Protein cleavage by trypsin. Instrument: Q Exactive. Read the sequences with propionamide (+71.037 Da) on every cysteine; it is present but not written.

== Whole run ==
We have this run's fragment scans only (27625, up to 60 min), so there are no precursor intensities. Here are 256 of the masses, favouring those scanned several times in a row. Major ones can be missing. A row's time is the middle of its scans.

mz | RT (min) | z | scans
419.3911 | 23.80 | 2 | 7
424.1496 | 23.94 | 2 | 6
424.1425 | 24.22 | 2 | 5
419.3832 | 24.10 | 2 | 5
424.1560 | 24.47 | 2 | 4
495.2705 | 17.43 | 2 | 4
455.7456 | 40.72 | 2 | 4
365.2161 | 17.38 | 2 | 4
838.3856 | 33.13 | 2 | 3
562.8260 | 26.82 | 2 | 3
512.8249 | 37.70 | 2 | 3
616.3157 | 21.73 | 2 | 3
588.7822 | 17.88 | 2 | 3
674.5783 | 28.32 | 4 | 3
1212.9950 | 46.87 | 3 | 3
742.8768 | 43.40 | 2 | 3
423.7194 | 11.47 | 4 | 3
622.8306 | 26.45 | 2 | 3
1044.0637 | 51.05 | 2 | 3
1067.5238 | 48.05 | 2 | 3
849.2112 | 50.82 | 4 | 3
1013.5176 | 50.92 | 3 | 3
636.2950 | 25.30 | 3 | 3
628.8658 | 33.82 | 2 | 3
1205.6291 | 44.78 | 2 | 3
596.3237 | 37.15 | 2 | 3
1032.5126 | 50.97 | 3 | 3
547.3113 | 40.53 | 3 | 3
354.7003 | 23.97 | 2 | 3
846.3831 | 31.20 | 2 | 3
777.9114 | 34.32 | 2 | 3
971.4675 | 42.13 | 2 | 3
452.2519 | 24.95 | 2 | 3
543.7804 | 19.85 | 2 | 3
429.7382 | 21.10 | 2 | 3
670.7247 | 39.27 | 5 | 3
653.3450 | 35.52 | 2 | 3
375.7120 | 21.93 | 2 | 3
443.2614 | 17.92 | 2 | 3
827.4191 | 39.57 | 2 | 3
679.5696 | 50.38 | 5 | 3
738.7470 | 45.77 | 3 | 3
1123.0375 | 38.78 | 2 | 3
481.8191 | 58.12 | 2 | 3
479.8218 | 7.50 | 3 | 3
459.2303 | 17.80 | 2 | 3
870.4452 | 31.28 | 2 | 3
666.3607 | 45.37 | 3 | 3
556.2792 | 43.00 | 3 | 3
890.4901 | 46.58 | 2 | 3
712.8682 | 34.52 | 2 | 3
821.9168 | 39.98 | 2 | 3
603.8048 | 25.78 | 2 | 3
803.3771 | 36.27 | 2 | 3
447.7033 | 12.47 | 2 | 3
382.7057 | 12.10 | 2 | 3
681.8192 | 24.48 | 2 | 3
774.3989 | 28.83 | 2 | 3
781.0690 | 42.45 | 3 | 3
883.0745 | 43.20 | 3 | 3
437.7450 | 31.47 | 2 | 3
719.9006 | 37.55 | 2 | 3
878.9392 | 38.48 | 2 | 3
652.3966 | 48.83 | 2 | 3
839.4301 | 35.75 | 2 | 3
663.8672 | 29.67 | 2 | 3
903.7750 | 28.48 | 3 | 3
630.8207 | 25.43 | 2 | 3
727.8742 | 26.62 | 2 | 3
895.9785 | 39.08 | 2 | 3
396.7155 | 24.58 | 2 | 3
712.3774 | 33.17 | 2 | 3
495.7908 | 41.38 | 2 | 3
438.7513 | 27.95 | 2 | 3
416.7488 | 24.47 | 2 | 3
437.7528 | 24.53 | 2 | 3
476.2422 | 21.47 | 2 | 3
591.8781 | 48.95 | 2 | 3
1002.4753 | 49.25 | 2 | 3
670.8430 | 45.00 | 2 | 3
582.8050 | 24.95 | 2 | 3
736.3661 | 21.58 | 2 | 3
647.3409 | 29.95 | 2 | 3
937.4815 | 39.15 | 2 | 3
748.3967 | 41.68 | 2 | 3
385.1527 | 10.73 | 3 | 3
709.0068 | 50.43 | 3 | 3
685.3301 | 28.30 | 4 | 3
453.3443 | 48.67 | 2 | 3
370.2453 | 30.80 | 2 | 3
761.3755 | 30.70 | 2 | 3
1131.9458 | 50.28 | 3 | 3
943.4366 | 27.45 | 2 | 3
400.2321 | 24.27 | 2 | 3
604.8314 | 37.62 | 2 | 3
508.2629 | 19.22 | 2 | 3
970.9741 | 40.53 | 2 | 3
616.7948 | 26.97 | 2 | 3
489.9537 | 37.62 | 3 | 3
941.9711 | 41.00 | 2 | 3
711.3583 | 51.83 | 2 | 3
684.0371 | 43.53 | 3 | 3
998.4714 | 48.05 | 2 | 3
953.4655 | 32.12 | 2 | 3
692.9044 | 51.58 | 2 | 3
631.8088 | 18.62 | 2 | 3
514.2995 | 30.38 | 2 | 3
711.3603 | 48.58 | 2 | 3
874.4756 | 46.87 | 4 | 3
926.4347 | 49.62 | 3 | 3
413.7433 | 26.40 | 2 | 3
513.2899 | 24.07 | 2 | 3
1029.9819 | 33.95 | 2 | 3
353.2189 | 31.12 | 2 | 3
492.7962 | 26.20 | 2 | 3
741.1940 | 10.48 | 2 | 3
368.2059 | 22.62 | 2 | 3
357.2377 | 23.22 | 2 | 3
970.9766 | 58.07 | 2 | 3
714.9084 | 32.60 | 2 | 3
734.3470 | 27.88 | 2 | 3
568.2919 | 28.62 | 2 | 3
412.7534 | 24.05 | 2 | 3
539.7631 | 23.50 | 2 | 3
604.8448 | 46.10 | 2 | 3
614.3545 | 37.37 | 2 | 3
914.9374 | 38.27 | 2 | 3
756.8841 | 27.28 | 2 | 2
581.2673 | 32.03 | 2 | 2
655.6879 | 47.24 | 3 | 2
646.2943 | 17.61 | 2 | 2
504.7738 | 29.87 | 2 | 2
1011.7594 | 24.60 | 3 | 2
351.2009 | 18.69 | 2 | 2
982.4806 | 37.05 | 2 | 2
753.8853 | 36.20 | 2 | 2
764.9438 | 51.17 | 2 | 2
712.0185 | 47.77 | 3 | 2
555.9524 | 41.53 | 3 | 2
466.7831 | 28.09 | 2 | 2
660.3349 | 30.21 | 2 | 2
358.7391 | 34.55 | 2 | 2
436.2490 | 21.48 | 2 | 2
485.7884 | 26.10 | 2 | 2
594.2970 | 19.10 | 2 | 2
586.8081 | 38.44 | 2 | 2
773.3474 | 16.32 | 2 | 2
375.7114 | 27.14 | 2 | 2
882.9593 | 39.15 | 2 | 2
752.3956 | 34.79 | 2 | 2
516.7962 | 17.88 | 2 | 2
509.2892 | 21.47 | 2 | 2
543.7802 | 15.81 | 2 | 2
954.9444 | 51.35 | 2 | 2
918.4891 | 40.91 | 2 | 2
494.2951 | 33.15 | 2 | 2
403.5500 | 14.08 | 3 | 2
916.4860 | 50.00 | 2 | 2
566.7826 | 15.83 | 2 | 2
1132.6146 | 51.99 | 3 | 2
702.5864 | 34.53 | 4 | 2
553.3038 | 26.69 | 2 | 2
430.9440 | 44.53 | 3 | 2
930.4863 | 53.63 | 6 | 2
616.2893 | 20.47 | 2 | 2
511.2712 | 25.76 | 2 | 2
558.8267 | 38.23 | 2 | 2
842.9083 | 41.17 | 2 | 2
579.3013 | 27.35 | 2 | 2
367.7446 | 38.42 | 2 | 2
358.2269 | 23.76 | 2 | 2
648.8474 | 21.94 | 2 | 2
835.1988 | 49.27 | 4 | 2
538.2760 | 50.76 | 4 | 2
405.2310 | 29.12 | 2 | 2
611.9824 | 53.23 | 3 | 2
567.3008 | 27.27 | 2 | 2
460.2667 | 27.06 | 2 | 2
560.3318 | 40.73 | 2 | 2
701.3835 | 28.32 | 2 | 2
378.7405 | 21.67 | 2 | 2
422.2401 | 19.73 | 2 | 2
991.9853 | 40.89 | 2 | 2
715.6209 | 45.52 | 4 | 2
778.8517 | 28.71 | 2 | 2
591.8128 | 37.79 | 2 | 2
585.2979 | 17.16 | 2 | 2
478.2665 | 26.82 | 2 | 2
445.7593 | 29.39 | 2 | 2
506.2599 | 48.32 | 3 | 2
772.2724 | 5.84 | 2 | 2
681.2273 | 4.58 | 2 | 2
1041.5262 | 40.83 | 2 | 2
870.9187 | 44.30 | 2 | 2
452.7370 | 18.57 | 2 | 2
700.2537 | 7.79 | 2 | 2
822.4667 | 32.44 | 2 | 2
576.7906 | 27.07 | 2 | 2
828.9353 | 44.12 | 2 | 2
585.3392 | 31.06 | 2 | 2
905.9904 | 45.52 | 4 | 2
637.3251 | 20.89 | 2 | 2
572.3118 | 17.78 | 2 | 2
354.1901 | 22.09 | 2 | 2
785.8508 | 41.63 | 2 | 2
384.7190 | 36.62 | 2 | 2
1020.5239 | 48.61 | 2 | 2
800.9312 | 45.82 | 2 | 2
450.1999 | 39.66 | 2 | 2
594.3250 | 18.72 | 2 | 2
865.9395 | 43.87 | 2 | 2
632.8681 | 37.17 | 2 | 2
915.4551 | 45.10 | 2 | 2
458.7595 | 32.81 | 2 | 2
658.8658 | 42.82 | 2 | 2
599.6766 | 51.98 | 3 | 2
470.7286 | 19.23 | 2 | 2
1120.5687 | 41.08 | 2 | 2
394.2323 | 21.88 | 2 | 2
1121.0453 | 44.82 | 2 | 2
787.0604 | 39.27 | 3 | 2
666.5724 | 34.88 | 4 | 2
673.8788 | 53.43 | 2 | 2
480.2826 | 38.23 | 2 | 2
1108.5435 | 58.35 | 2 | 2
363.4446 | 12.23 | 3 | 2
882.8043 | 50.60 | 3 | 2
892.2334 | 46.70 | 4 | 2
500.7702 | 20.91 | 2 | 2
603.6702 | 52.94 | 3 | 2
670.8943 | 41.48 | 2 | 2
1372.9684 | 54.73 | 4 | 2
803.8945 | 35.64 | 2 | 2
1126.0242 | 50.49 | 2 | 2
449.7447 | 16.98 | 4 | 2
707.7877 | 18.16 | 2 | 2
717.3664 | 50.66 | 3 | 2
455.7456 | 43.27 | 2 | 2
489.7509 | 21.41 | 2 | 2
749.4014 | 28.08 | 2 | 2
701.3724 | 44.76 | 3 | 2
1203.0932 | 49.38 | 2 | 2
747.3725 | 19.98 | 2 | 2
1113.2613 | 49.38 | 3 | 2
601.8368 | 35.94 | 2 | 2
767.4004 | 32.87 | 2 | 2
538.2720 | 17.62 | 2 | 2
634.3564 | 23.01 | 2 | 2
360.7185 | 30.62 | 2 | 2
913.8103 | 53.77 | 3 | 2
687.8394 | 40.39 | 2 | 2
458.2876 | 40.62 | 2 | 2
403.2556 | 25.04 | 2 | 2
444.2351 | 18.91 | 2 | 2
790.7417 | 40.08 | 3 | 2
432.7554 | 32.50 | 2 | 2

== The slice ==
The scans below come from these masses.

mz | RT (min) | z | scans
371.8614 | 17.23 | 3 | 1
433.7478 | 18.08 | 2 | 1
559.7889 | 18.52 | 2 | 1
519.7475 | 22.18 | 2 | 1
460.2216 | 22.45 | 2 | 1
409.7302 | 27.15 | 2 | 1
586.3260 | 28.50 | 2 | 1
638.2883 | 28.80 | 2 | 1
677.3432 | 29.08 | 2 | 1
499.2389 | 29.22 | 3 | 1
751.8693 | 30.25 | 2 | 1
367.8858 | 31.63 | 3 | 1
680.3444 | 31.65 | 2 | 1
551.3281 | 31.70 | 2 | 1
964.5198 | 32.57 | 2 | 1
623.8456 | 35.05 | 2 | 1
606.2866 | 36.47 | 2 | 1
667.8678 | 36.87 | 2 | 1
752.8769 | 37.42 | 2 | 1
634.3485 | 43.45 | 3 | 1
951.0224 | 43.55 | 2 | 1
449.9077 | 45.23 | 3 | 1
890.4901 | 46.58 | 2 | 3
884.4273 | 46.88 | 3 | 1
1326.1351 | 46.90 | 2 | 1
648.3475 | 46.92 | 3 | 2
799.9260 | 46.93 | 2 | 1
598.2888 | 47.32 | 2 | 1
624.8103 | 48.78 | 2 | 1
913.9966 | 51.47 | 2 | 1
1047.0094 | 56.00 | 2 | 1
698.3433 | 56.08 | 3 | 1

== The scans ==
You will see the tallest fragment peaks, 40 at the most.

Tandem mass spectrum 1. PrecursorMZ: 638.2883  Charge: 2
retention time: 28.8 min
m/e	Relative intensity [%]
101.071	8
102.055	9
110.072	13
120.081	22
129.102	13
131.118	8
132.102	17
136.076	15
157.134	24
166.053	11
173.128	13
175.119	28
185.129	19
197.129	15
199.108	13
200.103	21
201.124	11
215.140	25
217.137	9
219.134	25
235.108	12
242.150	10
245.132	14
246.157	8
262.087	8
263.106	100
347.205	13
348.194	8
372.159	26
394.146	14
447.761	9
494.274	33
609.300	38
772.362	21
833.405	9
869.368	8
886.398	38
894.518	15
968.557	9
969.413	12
Possible sequences:
1. ELM[Oxidation]NYDFTAR 0.99
Peak labels:
y5 609.300
y4 494.274
y1 175.119
b3-H2O 372.159
a2 215.140
imm(F) 120.081
y6 772.362
imm(Y) 136.076
y3 347.205
a1 102.055
y2 246.157

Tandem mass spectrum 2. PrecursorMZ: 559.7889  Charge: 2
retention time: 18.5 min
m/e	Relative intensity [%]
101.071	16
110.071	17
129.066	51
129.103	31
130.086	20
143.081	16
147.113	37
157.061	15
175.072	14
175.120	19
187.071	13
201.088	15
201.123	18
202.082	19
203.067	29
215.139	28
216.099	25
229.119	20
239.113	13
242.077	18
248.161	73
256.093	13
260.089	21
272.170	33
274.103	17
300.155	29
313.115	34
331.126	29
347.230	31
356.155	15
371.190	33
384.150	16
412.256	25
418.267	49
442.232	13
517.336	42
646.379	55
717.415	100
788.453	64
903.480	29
Possible sequences:
1. AGSDAAEVAVTK 0.99
Peak labels:
y7 717.415
y2 248.161
y8 788.453
y6 646.379
b2 129.066
y4 418.267
y5 517.336
y1 147.113
b4-H2O 313.115
int. AAEV 371.190
y3 347.230
y1-H2O 129.103
int. AEV 300.155
b4 331.126
y9 903.480
int. SD 203.067
b3 216.099
int. GSD 260.089
y1-NH3 130.086
int. EV 229.119
int. GSD-H2O 242.077
int. VT 201.123
int. SDA 274.103
a2 101.071
int. AA 143.081
b5-H2O 384.150
int. AE 201.088
int. SD-CO 175.072
int. DA 187.071
int. SDA-H2O 256.093

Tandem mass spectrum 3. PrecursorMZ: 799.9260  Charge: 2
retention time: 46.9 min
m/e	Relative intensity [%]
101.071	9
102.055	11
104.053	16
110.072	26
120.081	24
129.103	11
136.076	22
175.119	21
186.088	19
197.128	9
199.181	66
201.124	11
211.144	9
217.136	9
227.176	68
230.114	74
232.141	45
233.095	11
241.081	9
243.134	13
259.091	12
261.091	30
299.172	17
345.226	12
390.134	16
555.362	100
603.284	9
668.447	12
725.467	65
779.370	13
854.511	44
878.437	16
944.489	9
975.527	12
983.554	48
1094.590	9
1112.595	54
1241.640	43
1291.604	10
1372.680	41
Possible sequences:
1. LLMEEEEGLPLIGR 0.99
Peak labels:
y5 555.362
b2 227.176
a2 199.181
y7 725.467
y10 1112.595
y9 983.554
y2 232.141
y8 854.511
y11 1241.640
y12 1372.680
int. ME 261.091
y1 175.119
imm(M) 104.053
int. MEE 390.134
y6 668.447
int. EE 259.091
y3 345.226
imm(E) 102.055
int. ME-CO 233.095
int. EE-H2O 241.081
int. LP 211.144
y10-H2O 1094.590

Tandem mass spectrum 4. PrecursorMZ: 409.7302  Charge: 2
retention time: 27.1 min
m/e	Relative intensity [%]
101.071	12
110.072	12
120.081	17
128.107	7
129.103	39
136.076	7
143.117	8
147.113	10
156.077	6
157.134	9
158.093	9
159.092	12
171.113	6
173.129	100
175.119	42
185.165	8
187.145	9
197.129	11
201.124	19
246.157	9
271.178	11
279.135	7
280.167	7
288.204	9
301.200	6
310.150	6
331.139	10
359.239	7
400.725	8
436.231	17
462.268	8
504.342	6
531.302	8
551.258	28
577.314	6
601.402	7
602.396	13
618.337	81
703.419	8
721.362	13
Possible sequences:
1. TVSGWIR 0.98
Peak labels:
a2 173.129
y5 618.337
y1 175.119
b2 201.124
imm(W) 159.092
y2-NH3 271.178
int. SGW 331.139
y2 288.204
y1-NH3 158.093
p-H2O(2+) 400.725
y4 531.302

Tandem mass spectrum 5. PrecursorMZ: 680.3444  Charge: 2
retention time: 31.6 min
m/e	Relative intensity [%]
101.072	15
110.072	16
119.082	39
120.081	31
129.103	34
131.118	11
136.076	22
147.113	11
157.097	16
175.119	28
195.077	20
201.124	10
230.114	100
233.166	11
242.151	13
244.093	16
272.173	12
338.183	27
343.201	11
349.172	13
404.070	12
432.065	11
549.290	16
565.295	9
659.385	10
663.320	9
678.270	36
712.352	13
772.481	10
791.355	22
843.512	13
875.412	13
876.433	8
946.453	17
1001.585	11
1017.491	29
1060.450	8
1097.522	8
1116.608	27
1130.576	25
Possible sequences:
1. TQIAAYYSLSDK 0.99
Peak labels:
b2 230.114
y1-H2O 129.103
y9 1017.491
y10 1130.576
imm(Y) 136.076
y8 946.453
y5 549.290
imm(Q) 101.072
y6 712.352
y7 875.412
y3 349.172
y1 147.113
b3 343.201

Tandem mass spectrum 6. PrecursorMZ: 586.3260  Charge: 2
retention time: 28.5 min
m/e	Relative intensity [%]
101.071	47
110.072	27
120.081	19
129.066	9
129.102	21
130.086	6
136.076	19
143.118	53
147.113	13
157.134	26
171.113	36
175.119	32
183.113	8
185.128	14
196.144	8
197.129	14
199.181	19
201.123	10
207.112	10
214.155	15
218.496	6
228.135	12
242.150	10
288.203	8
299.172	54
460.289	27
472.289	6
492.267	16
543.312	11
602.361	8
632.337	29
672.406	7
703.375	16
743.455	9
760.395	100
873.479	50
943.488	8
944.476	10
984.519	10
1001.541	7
Possible sequences:
1. GIQIGAGDTLAR 0.99
Peak labels:
y8 760.395
b3 299.172
a2 143.118
y9 873.479
imm(Q) 101.071
b2 171.113
y1 175.119
y6 632.337
y4 460.289
int. LA-CO 157.134
y10-H2O(2+) 492.267
y7 703.375
int. IQ-CO 214.155
int. LA 185.128
y10-NH3 984.519
int. IQ 242.150
int. GA 129.066
y10 1001.541

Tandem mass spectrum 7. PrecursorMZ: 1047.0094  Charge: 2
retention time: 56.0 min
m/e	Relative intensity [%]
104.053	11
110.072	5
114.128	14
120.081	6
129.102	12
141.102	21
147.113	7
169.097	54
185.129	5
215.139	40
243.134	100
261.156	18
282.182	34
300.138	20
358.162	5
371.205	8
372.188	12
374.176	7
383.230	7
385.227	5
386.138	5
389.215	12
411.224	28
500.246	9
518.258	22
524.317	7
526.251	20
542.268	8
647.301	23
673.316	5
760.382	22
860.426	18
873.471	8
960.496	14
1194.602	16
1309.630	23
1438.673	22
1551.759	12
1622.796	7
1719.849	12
Possible sequences:
1. LEMPALEDFSSLLEEQNK 0.99
Peak labels:
b2 243.134
int. PA 169.097
a2 215.139
int. PAL 282.182
int. PALE 411.224
y11 1309.630
y5 647.301
y6 760.382
y4 518.258
y12 1438.673
int. PA-CO 141.102
int. MPA 300.138
int. PALED 526.251
y2 261.156
y15(2+) 860.426
y10 1194.602
y8 960.496
y13 1551.759
y15 1719.849
y3 389.215
y1-H2O 129.102
y3-NH3 372.188
imm(M) 104.053
y4-H2O 500.246
b5 542.268
y3-H2O 371.205
y7 873.471
y1 147.113
y14 1622.796
b3 374.176
imm(F) 120.081
int. PALEDF 673.316
int. AL 185.129
int. LED 358.162

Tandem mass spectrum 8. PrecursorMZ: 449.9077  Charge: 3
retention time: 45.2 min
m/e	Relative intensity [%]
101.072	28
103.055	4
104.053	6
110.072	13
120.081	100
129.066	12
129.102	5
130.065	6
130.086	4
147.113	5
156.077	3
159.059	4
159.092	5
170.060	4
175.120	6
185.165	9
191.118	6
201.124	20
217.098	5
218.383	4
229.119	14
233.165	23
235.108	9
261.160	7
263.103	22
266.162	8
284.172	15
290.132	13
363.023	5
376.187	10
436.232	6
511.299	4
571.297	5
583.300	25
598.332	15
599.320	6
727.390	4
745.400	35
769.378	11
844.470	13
Possible sequences:
1. GAFDLVFSNLHK 0.99
Peak labels:
imm(F) 120.081
y6 745.400
a2 101.072
int. FD 263.103
int. DL-CO 201.124
y2 284.172
y5 598.332
int. DL 229.119
y7 844.470
imm(H) 110.072
b2 129.066
int. FDL 376.187
int. FS 235.108
y2-H2O 266.162
int. FS-H2O 217.098
y1-H2O 129.102
y1 147.113
y6-H2O 727.390
y1-NH3 130.086
y4 511.299

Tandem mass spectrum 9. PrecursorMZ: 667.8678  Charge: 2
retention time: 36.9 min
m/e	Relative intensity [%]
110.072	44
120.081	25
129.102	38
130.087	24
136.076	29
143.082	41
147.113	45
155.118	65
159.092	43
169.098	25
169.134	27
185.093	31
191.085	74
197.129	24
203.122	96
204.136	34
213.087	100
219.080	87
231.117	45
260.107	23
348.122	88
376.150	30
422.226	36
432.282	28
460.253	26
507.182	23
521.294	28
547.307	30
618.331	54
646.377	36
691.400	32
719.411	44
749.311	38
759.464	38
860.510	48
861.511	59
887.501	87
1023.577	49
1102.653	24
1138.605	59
Possible sequences:
1. VPDYTLVDATIK 0.99
Peak labels:
y10 1138.605
y11(2+) 618.331
y9 1023.577
y8 860.510
y1 147.113
y1-H2O 129.102
y7 759.464
y6 646.377
int. PDY 376.150
y5 547.307
imm(Y) 136.076
y4 432.282
a2 169.134
b2 197.129
y1-NH3 130.087
Apparently also in the isolation window: VMAGLGIAVVSTSK, 2+, precursor 666.88. Ions: b2 231.117, y4 422.226, y5 521.294, y7 691.400, y9 861.511, y12 1102.653

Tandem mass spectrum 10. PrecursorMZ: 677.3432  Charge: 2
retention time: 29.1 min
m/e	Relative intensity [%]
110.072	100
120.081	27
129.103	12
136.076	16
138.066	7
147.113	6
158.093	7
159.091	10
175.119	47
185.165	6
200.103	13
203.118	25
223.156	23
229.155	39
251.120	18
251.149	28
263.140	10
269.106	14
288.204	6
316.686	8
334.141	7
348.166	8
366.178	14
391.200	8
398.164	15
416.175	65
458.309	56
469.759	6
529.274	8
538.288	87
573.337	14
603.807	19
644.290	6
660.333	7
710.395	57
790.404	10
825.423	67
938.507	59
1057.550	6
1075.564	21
Possible sequences:
1. FMHLDHDGIIR 0.99
Peak labels:
imm(H) 110.072
y9(2+) 538.288
y7 825.423
b3 416.175
y8 938.507
y6 710.395
y4 458.309
y1 175.119
int. HL 251.149
imm(F) 120.081
int. HL-CO 223.156
y9 1075.564
y10(2+) 603.807
a2 251.120
b3-H2O 398.164
int. MH 269.106
int. HLD 366.178
y5 573.337
y1-NH3 158.093
y8(2+) 469.759
y9-H2O 1057.550
b5 644.290
y2 288.204

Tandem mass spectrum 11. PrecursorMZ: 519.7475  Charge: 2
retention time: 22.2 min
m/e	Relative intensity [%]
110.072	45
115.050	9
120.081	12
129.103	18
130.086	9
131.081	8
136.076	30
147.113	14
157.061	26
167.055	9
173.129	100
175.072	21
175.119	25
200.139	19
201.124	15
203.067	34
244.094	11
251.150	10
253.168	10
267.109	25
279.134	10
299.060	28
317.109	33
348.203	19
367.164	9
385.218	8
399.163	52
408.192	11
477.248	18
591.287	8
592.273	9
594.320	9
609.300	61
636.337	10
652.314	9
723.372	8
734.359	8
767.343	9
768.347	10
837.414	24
Possible sequences:
1. SDNLPLHEN 0.98
Peak labels:
y5 609.300
y3 399.163
imm(H) 110.072
b2 203.067
b3 317.109
a2 175.072
int. PLH 348.203
int. PLHE 477.248
y2-H2O 244.094
y5-NH3 592.273
y1-H2O 115.050
y5-H2O 591.287

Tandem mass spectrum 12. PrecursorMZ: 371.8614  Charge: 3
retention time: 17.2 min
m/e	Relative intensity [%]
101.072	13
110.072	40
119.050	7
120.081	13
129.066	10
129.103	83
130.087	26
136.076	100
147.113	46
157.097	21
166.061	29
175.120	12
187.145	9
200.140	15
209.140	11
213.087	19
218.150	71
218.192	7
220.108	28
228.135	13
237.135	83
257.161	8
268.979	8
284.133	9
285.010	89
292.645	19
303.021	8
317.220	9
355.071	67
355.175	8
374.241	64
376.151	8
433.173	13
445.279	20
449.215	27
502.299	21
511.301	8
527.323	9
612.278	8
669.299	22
Possible sequences:
1. VHPDYGAGVAK 0.99
Peak labels:
imm(Y) 136.076
y1-H2O 129.103
b2 237.135
y2 218.150
y4 374.241
y1 147.113
imm(H) 110.072
b4 449.215
y1-NH3 130.087
b6 669.299
int. GV 157.097
y6 502.299
y5 445.279
int. PD 213.087
y2-H2O 200.140
int. PDYG 433.173
int. AGV 228.135
int. GA-CO 101.072
a2 209.140
int. GA 129.066
y3 317.220
int. PDY 376.151
b5 612.278

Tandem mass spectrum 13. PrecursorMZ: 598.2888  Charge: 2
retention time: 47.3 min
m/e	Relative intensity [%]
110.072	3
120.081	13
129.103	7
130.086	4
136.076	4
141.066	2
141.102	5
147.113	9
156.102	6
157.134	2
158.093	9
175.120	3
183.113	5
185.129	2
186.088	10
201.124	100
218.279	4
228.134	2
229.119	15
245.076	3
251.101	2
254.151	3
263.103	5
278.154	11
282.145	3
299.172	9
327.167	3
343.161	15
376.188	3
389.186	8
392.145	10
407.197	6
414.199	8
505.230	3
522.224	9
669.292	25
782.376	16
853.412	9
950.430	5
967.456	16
Possible sequences:
1. DINAIFDEMK 0.99
Peak labels:
a2 201.124
y5 669.292
y8 967.456
y6 782.376
b3 343.161
b2 229.119
imm(F) 120.081
y2 278.154
int. NA 186.088
int. FDE 392.145
y7 853.412
int. INA 299.172
y4 522.224
int. NA-CO 158.093
y1 147.113
y3-H2O 389.186
b4 414.199
y1-H2O 129.103
y3 407.197
int. FD 263.103
y8-NH3 950.430
y1-NH3 130.086
int. DE 245.076
int. IFDE 505.230
int. IFD 376.188
int. AI-CO 157.134
int. IN 228.134
int. AI 185.129

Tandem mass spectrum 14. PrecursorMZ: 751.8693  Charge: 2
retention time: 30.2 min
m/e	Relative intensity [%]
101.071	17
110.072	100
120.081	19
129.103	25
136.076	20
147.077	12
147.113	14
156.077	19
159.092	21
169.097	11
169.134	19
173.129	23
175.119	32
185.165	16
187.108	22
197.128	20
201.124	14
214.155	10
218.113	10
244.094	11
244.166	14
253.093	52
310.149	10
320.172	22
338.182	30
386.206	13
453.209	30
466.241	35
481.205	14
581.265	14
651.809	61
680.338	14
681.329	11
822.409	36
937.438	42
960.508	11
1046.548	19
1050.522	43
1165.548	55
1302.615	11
Possible sequences:
1. SIHDLDAAVDYAGR 0.99
Peak labels:
imm(H) 110.072
y12(2+) 651.809
y11 1165.548
int. HD 253.093
y10 1050.522
y9 937.438
y8 822.409
y4 466.241
y1 175.119
b3 338.182
b4 453.209
a2 173.129
b3-H2O 320.172
imm(Y) 136.076
y6 680.338
y5 581.265
int. HDLD 481.205
b2 201.124
y12 1302.615

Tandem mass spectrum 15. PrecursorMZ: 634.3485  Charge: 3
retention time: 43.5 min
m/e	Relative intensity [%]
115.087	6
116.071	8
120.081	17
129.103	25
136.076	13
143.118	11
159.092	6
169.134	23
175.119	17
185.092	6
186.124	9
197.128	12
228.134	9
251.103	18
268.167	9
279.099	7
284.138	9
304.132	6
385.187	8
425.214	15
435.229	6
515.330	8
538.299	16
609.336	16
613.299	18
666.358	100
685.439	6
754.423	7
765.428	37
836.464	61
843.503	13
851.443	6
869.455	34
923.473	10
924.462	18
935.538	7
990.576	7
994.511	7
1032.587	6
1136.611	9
Possible sequences:
1. AGKPWTLDPVAVGALSYR 0.99
Peak labels:
y6 666.358
y8 836.464
y7 765.428
b8 869.455
int. PV-CO 169.134
int. SY 251.103
int. PWTLD 613.299
y1 175.119
y5 609.336
y4 538.299
y3 425.214
imm(Y) 136.076
int. PV 197.128
int. GK 186.124
int. PW 284.138
b11 1136.611
int. PVA 268.167
int. AVG 228.134
int. PWT 385.187
b7 754.423
y9 935.538
b8(2+) 435.229
y10 1032.587
imm(W) 159.092
b8-H2O 851.443
Apparently also in the isolation window: DYFGTGLGIAVR, 2+, precursor 634.84. Ions: b2 279.099, y5 515.330, y7 685.439, y9 843.503, y10 990.576

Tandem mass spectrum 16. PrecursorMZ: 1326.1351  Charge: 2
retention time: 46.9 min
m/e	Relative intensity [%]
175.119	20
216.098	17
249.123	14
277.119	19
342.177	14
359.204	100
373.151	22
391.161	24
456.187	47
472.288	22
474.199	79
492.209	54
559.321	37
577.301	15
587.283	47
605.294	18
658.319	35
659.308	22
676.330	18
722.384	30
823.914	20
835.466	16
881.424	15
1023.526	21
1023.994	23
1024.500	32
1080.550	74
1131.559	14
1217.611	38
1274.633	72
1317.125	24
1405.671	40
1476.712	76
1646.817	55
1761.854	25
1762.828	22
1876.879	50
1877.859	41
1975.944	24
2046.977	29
Possible sequences:
1. EFNTIAVDDGIAMGHGGMLYSLPSR 0.99
Peak labels:
y3 359.204
b4-H2O 474.199
y14 1476.712
y10 1080.550
y12 1274.633
y16 1646.817
b4 492.209
y18 1876.879
b5-H2O 587.283
y13 1405.671
y11 1217.611
y5 559.321
b6-H2O 658.319
y20(2+) iso1 1024.500
y6 722.384
y20 2046.977
y17 1761.854
b3 391.161
y19 1975.944
p-H2O(2+) 1317.125
y20(2+) 1023.994
b3-H2O 373.151
y4 472.288
b6-NH3 659.308
y9 1023.526
y1 175.119
y16(2+) 823.914
b2 277.119
b6 676.330
b5 605.294
int. NT 216.098
y7 835.466
y17(2+) 881.424
a5 577.301
y3-NH3 342.177
a2 249.123

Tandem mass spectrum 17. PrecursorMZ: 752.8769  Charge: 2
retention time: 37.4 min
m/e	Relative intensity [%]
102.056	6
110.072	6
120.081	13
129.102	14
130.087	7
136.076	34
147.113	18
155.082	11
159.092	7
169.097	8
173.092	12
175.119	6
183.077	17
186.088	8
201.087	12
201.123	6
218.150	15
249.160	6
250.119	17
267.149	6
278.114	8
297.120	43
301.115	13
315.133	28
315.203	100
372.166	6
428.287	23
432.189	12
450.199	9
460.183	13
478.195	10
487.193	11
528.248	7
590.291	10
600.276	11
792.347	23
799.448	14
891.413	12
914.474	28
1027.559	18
Possible sequences:
1. EANYIDGQWLPAK 0.99
Peak labels:
y3 315.203
b3-H2O 297.120
imm(Y) 136.076
y8 914.474
b3 315.133
y4 428.287
y1 147.113
y9 1027.559
b2-H2O 183.077
int. NY-CO 250.119
y2 218.150
y1-H2O 129.102
y7 799.448
int. DGQ 301.115
b4-H2O 460.183
b2 201.087
a2 173.092
int. DGQW 487.193
b4 478.195
a4 450.199
int. AN 186.088
int. PA 169.097
int. NY 278.114
y1-NH3 130.087
imm(W) 159.092
y2-NH3 201.123
int. GQW 372.166
a1 102.056

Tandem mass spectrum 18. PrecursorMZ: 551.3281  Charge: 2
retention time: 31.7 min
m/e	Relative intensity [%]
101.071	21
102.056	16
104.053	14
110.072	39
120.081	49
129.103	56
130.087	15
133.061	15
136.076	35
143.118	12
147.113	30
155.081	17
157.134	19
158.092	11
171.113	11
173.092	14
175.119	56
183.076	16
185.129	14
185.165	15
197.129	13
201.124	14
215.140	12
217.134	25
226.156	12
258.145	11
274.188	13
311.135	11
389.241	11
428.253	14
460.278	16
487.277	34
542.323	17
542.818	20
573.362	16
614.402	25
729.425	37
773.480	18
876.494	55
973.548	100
Possible sequences:
1. KPFDNLLVR 0.99
Peak labels:
y8 973.548
y1 175.119
y7 876.494
imm(F) 120.081
y6 729.425
y8(2+) 487.277
y5 614.402
p-H2O(2+) 542.323
y2 274.188
b2 226.156
y1-NH3 158.092

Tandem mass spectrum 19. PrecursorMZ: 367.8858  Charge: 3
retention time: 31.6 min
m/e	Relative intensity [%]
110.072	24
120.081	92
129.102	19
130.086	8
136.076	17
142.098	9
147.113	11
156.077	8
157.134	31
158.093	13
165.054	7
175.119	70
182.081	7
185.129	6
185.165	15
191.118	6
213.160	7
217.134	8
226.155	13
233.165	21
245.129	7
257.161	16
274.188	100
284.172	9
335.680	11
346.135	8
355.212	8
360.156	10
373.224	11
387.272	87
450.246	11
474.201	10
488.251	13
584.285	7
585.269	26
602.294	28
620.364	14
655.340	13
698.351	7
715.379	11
Same neutral mass as scan 18, at another charge and at about the same time. The peaks in common include that scan's b2, y1 and y2.
Possible sequences:
1. KPFDNLLVR 0.99
Peak labels:
y2 274.188
imm(F) 120.081
y3 387.272
y1 175.119
b5 602.294
b5-NH3 585.269
y2-NH3 257.161
int. LV-CO 185.165
b2 226.155
b4 488.251
y1-NH3 158.093
b3 373.224
b6 715.379
int. PFDN 474.201
int. PFD 360.156
int. PF-CO 217.134
b3-H2O 355.212
b5-H2O 584.285
b6-NH3 698.351
int. LV 213.160
int. PF 245.129

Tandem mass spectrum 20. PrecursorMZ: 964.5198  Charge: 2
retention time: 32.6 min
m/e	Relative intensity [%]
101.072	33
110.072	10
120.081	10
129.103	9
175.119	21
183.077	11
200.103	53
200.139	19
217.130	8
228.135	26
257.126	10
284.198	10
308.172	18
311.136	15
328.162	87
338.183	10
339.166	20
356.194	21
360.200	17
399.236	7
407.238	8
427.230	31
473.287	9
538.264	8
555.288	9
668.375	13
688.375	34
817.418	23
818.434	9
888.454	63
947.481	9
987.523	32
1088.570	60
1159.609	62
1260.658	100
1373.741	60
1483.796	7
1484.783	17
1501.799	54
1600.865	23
Possible sequences:
1. AQQVQLTATVAESQLGQR 0.99
Peak labels:
y12 1260.658
b3 328.162
y8 888.454
y11 1159.609
y10 1088.570
y13 1373.741
y14 1501.799
b2 200.103
y6 688.375
imm(Q) 101.072
y9 987.523
b4 427.230
int. QV 228.135
y15 1600.865
y7 817.418
y1 175.119
int. QQV 356.194
int. QV-CO 200.139
y3 360.200
y14-NH3 1484.783
b3-NH3 311.136
b6 668.375
b2-NH3 183.077
int. QQ 257.126
y4 473.287
b5 555.288
b5-NH3 538.264
y14-H2O 1483.796
a4 399.236

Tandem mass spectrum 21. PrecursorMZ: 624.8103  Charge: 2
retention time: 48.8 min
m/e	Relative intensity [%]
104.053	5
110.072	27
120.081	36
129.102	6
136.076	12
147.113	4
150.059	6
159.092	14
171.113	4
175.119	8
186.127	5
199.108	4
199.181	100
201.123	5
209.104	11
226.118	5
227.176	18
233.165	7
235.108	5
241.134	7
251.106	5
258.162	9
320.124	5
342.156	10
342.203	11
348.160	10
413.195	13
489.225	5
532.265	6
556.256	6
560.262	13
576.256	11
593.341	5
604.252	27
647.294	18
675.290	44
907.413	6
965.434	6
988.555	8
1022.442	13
Possible sequences:
1. LIDFGFHAPTM 0.99
Peak labels:
a2 199.181
imm(F) 120.081
imm(H) 110.072
b2 227.176
y9 1022.442
int. GFHA 413.195
b3 342.203
int. HA 209.104
int. GFH 342.156
y3 348.160
y5 556.256
y1 150.059
y8 907.413
int. DFG 320.124
y2 251.106
imm(M) 104.053
int. FGFH 489.225
int. PT-CO 171.113
int. PT 199.108

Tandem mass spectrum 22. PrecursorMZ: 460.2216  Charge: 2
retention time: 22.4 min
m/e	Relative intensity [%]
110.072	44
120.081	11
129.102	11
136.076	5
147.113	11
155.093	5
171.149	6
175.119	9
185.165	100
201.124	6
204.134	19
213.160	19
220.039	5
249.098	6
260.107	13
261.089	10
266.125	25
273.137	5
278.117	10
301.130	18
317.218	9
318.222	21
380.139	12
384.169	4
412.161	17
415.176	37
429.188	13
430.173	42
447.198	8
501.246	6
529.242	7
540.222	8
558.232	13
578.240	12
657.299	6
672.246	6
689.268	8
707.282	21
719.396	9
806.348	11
Possible sequences:
1. LVEYHQM 0.99
Peak labels:
a2 185.165
imm(H) 110.072
int. EYH 430.173
y3 415.176
int. HQ 266.125
y5 707.282
b2 213.160
int. YH 301.130
int. EYH-H2O 412.161
int. EYHQ 558.232
y2-H2O 260.107
int. YHQ 429.188
y4 578.240
y6 806.348
y2 278.117
y2-NH3 261.089
y5-H2O 689.268
int. VEYH 529.242
int. YH-CO 273.137
imm(Y) 136.076

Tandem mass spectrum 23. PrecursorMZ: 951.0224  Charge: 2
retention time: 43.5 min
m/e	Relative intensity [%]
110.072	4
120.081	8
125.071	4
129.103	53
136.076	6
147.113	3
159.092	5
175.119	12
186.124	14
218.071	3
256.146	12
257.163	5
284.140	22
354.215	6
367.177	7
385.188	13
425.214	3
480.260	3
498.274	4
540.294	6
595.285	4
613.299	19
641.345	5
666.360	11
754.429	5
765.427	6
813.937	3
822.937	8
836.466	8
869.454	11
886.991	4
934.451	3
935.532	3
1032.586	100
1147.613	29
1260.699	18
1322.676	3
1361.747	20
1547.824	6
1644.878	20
Same neutral mass as scan 15, at another charge and at about the same time. Recurring here: that scan's b8, y1, y3, y6, y7, y8, y9 and y10.
Possible sequences:
1. AGKPWTLDPVAVGALSYR 0.99
Peak labels:
y10 1032.586
y11 1147.613
int. PW 284.140
y13 1361.747
y15 1644.878
int. PWTLD 613.299
y12 1260.699
int. GK 186.124
int. PWT 385.188
y1 175.119
int. PW-CO 256.146
b8 869.454
y6 666.360
y15(2+) 822.937
y8 836.466
int. PWT-H2O 367.177
y7 765.427
imm(Y) 136.076
b5 540.294
y14 1547.824
b4 354.215
b3 257.163
b7 754.429
imm(W) 159.092
b6 641.345
y16(2+) 886.991
int. PWTL 498.274
y15-H2O(2+) 813.937
y3 425.214
y9 935.532

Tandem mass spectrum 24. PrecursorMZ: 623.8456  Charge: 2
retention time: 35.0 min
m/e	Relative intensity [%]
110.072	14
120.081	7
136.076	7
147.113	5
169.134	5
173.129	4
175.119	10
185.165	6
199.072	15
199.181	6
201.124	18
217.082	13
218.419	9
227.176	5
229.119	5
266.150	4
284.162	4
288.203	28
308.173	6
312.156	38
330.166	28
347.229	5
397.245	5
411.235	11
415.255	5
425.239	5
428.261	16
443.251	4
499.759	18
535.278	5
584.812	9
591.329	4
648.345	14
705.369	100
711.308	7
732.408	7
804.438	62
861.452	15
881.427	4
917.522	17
Possible sequences:
1. ESLLVGGYPVGR 0.99
Peak labels:
y7 705.369
y8 804.438
b3-H2O 312.156
b3 330.166
int. SL 201.124
y9 917.522
y4 428.261
b2-H2O 199.072
y6 648.345
b2 217.082
y4-NH3 411.235
y1 175.119
imm(Y) 136.076
int. LL-CO 199.181
b4-H2O 425.239
int. LL 227.176
a4 415.255
b4 443.251
y5 591.329
int. SL-CO 173.129

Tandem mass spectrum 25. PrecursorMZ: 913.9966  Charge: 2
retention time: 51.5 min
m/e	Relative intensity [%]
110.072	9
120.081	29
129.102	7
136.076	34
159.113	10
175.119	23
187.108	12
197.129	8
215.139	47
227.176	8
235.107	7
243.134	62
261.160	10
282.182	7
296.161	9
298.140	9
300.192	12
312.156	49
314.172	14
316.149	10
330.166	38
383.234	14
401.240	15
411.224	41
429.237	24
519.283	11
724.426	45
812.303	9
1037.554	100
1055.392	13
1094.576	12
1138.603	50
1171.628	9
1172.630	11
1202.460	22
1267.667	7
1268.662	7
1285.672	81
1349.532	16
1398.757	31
Possible sequences:
1. LESVIFTPTDWHLLR 0.99
Peak labels:
y8 1037.554
y10 1285.672
b2 243.134
y9 1138.603
b3-H2O 312.156
a2 215.139
y5 724.426
b4-H2O 411.224
b3 330.166
y11 1398.757
imm(F) 120.081
b4 429.237
y1 175.119
a4 401.240
int. SV 187.108
int. SVI 300.192
y8(2+) 519.283
int. IF 261.160
int. ESV 316.149
int. SV-CO 159.113
imm(H) 110.072
int. ESV-H2O 298.140
int. LL 227.176
y10-H2O iso1 1268.662
int. SVI-H2O 282.182
y10-H2O 1267.667

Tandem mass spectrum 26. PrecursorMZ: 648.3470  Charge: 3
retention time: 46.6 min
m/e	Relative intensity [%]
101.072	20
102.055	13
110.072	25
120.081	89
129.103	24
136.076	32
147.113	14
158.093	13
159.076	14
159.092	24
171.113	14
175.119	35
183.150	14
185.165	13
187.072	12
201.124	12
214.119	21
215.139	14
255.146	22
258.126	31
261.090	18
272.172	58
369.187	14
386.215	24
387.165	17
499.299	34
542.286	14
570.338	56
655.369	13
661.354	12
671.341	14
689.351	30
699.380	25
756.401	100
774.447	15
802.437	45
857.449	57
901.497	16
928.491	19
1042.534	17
Possible sequences:
1. FPTETLIVNATGEALNPR 0.99
Peak labels:
y7 756.401
imm(F) 120.081
y2 272.172
y8 857.449
y5 570.338
b7 802.437
y1 175.119
y4 499.299
b6 689.351
y6 699.380
y3 386.215
y2-NH3 255.146
int. VN 214.119
y9 928.491
y10 1042.534
b8 901.497
int. PTETL 542.286
b6-H2O 671.341
y3-NH3 369.187
int. TL 215.139
int. TG 159.076
int. PTETLI 655.369
imm(E) 102.055
y1-NH3 158.093
int. GE 187.072
a6 661.354

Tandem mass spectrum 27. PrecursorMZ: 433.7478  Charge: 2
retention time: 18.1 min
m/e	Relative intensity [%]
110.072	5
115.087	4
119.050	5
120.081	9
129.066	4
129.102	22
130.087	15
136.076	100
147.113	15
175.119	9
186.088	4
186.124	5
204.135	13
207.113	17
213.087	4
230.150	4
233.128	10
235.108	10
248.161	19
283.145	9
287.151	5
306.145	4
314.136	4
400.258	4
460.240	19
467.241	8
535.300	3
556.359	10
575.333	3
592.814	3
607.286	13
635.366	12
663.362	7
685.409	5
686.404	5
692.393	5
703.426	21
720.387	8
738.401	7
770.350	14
Possible sequences:
1. YFRPVGK 0.99
Peak labels:
imm(Y) 136.076
y1-H2O 129.102
y6 703.426
y1 147.113
y1-NH3 130.087
y2 204.135
a5 635.366
y5 556.359
imm(F) 120.081
a2 283.145
b3 467.241
b6 720.387
b5 663.362
y6-NH3 686.404
y2-H2O 186.124
a6 692.393
y4 400.258

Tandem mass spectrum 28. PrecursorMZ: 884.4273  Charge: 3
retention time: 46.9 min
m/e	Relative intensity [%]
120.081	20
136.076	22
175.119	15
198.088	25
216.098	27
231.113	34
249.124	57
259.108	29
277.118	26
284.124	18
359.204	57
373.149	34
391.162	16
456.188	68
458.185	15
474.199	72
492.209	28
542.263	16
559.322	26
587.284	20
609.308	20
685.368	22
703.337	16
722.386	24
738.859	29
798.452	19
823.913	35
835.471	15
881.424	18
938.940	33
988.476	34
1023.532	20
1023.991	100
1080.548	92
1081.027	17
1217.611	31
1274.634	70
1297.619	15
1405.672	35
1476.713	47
Same neutral mass as scan 16, at another charge and at about the same time. Recurring here: that scan's y10, y11, y12, y13, y14, y16(2+), y17(2+) and y20(2+).
Possible sequences:
1. EFNTIAVDDGIAMGHGGMLYSLPSR 0.99
Peak labels:
y20(2+) 1023.991
y10 1080.548
b4-H2O 474.199
y12 1274.634
y3 359.204
a2 249.124
y14 1476.713
y13 1405.672
y16(2+) 823.913
b3-H2O 373.149
y19(2+) 988.476
y18(2+) 938.940
y11 1217.611
y14(2+) 738.859
b2-H2O 259.108
b4 492.209
int. NT 216.098
b2 277.118
y5 559.322
int. NT-H2O 198.088
y6 722.386
imm(Y) 136.076
y11(2+) 609.308
b5-H2O 587.284
y9 1023.532
imm(F) 120.081
y17(2+) 881.424
y13(2+) 703.337
b3 391.162
y7 835.471
y1 175.119

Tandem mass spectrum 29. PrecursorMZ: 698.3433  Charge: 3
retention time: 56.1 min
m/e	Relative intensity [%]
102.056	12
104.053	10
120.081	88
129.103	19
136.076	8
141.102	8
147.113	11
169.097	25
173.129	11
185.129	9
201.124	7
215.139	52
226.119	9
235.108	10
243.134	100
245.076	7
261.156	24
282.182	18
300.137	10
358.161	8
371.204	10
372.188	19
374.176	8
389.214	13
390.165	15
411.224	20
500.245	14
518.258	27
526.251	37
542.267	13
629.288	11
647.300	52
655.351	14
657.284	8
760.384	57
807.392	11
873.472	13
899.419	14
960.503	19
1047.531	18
Same neutral mass as scan 7, at another charge and at about the same time. Shared peaks include that scan's y1, y2, y3, y4, y5, y6, y7 and y8.
Possible sequences:
1. LEMPALEDFSSLLEEQNK 0.99
Peak labels:
b2 243.134
imm(F) 120.081
y6 760.384
a2 215.139
y5 647.300
int. PALED 526.251
y4 518.258
int. PA 169.097
y2 261.156
int. PALE 411.224
y1-H2O 129.103
y3-NH3 372.188
y8 960.503
y9 1047.531
int. PAL 282.182
b8 899.419
b6 655.351
y4-H2O 500.245
y7 873.472
b5 542.267
y3 389.214
imm(E) 102.056
int. SL-CO 173.129
y5-H2O 629.288
y1 147.113
int. MPA 300.137
y3-H2O 371.204
int. FS 235.108
imm(M) 104.053
int. AL 185.129
int. PA-CO 141.102
b3 374.176
int. LED 358.161
int. SL 201.124
int. ED 245.076

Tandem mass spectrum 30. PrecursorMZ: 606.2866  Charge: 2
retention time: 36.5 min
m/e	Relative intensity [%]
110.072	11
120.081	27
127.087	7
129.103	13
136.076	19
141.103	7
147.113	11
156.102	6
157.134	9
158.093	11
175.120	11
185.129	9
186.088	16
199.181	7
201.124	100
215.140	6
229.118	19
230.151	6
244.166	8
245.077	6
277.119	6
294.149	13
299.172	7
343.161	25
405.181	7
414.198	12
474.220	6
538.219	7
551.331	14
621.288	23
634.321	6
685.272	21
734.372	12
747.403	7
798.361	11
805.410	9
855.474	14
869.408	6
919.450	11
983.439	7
Compared with scan 13, this peptide measures about 16.00 Da heavier. Shared peaks include scan 13's b2, b3, b4 and y1. Shifted by that mass: that scan's y2 to 294.149, y4 to 538.219, y7 to 869.408.
Possible sequences:
1. DINAIFDEM[Oxidation]K 0.99
Peak labels:
a2 201.124
imm(F) 120.081
b3 343.161
y5-CH4SO 621.288
b2 229.118
int. NA 186.088
y1-H2O 129.103
y2 294.149
y6-CH4SO 734.372
b4 414.198
int. NA-CO 158.093
y8-CH4SO 919.450
y1 147.113
int. AI-CO 157.134
int. AI 185.129
y7-CH4SO 805.410
int. INA 299.172
y4 538.219
y3-H2O 405.181
y4-CH4SO 474.220
int. DE 245.077
y2-NH3 277.119
y2-CH4SO 230.151
y7 869.408

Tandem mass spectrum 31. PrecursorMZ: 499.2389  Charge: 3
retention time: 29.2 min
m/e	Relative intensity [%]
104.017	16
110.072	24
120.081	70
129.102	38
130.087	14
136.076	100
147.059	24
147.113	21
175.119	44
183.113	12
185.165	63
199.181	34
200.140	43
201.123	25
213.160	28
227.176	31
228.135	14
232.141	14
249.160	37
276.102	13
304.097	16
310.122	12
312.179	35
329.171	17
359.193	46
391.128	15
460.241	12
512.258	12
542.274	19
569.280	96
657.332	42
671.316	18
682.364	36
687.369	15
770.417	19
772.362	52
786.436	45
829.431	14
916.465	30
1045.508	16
Possible sequences:
1. IYCESFLGAEHR 0.99
Peak labels:
imm(Y) 136.076
y5 569.280
imm(F) 120.081
y1 175.119
a2 249.160
y6 682.364
y2 312.179
y8 916.465
imm(H) 110.072
y9 1045.508
int. CE 304.097
int. CES 391.128
y7 829.431
int. CE-CO 276.102
y4 512.258

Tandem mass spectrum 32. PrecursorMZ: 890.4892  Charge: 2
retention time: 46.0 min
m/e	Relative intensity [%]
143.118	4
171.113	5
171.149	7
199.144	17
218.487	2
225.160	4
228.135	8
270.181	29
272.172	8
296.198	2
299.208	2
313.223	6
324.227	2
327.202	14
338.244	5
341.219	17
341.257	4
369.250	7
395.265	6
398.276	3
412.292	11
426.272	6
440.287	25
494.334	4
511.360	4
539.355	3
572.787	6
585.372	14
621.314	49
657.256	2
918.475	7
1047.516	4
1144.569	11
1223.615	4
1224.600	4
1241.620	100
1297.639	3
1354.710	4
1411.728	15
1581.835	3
Possible sequences:
1. VVAVGLPPESMDLSIPR 0.99
Peak labels:
y11 1241.620
y11(2+) 621.314
b3 270.181
b2 199.144
int. AVGL 341.219
y13 1411.728
y5 585.372
int. VAVG 327.202
y10 1144.569
y2 272.172
int. AVG 228.135
a2 171.149
b4 369.250
y8 918.475
y10(2+) 572.787
b5 426.272
int. VA 171.113
y11-H2O 1223.615
a4 341.257
y12 1354.710
a6 511.360
y11-NH3 1224.600
int. VA-CO 143.118
y9 1047.516
b6 539.355
a5 398.276
y15 1581.835
int. PPESMD 657.256

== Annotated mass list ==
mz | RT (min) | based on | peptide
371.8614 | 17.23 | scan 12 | VHPDYGAGVAK
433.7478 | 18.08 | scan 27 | YFRPVGK
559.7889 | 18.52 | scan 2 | AGSDAAEVAVTK
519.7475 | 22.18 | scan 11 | SDNLPLHEN
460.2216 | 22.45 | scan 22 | LVEYHQM
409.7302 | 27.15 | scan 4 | TVSGWIR
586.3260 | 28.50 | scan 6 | GIQIGAGDTLAR
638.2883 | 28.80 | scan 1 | ELM[Oxidation]NYDFTAR
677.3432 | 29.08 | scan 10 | FMHLDHDGIIR
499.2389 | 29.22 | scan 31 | IYCESFLGAEHR
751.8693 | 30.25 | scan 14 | SIHDLDAAVDYAGR
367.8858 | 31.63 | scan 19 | KPFDNLLVR
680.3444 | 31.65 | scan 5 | TQIAAYYSLSDK
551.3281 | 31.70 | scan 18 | KPFDNLLVR
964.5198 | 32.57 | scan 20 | AQQVQLTATVAESQLGQR
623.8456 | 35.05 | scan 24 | ESLLVGGYPVGR
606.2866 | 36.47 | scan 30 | DINAIFDEM[Oxidation]K
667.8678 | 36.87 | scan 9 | VPDYTLVDATIK
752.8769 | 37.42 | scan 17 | EANYIDGQWLPAK
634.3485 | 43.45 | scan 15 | AGKPWTLDPVAVGALSYR
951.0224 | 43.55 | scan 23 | AGKPWTLDPVAVGALSYR
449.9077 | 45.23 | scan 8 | GAFDLVFSNLHK
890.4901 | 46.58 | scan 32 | VVAVGLPPESMDLSIPR
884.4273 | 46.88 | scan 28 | EFNTIAVDDGIAMGHGGMLYSLPSR
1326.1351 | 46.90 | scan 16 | EFNTIAVDDGIAMGHGGMLYSLPSR
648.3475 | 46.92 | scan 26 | FPTETLIVNATGEALNPR
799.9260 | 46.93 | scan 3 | LLMEEEEGLPLIGR
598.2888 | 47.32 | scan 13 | DINAIFDEMK
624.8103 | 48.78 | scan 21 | LIDFGFHAPTM
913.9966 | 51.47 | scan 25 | LESVIFTPTDWHLLR
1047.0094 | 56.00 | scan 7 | LEMPALEDFSSLLEEQNK
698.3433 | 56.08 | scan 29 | LEMPALEDFSSLLEEQNK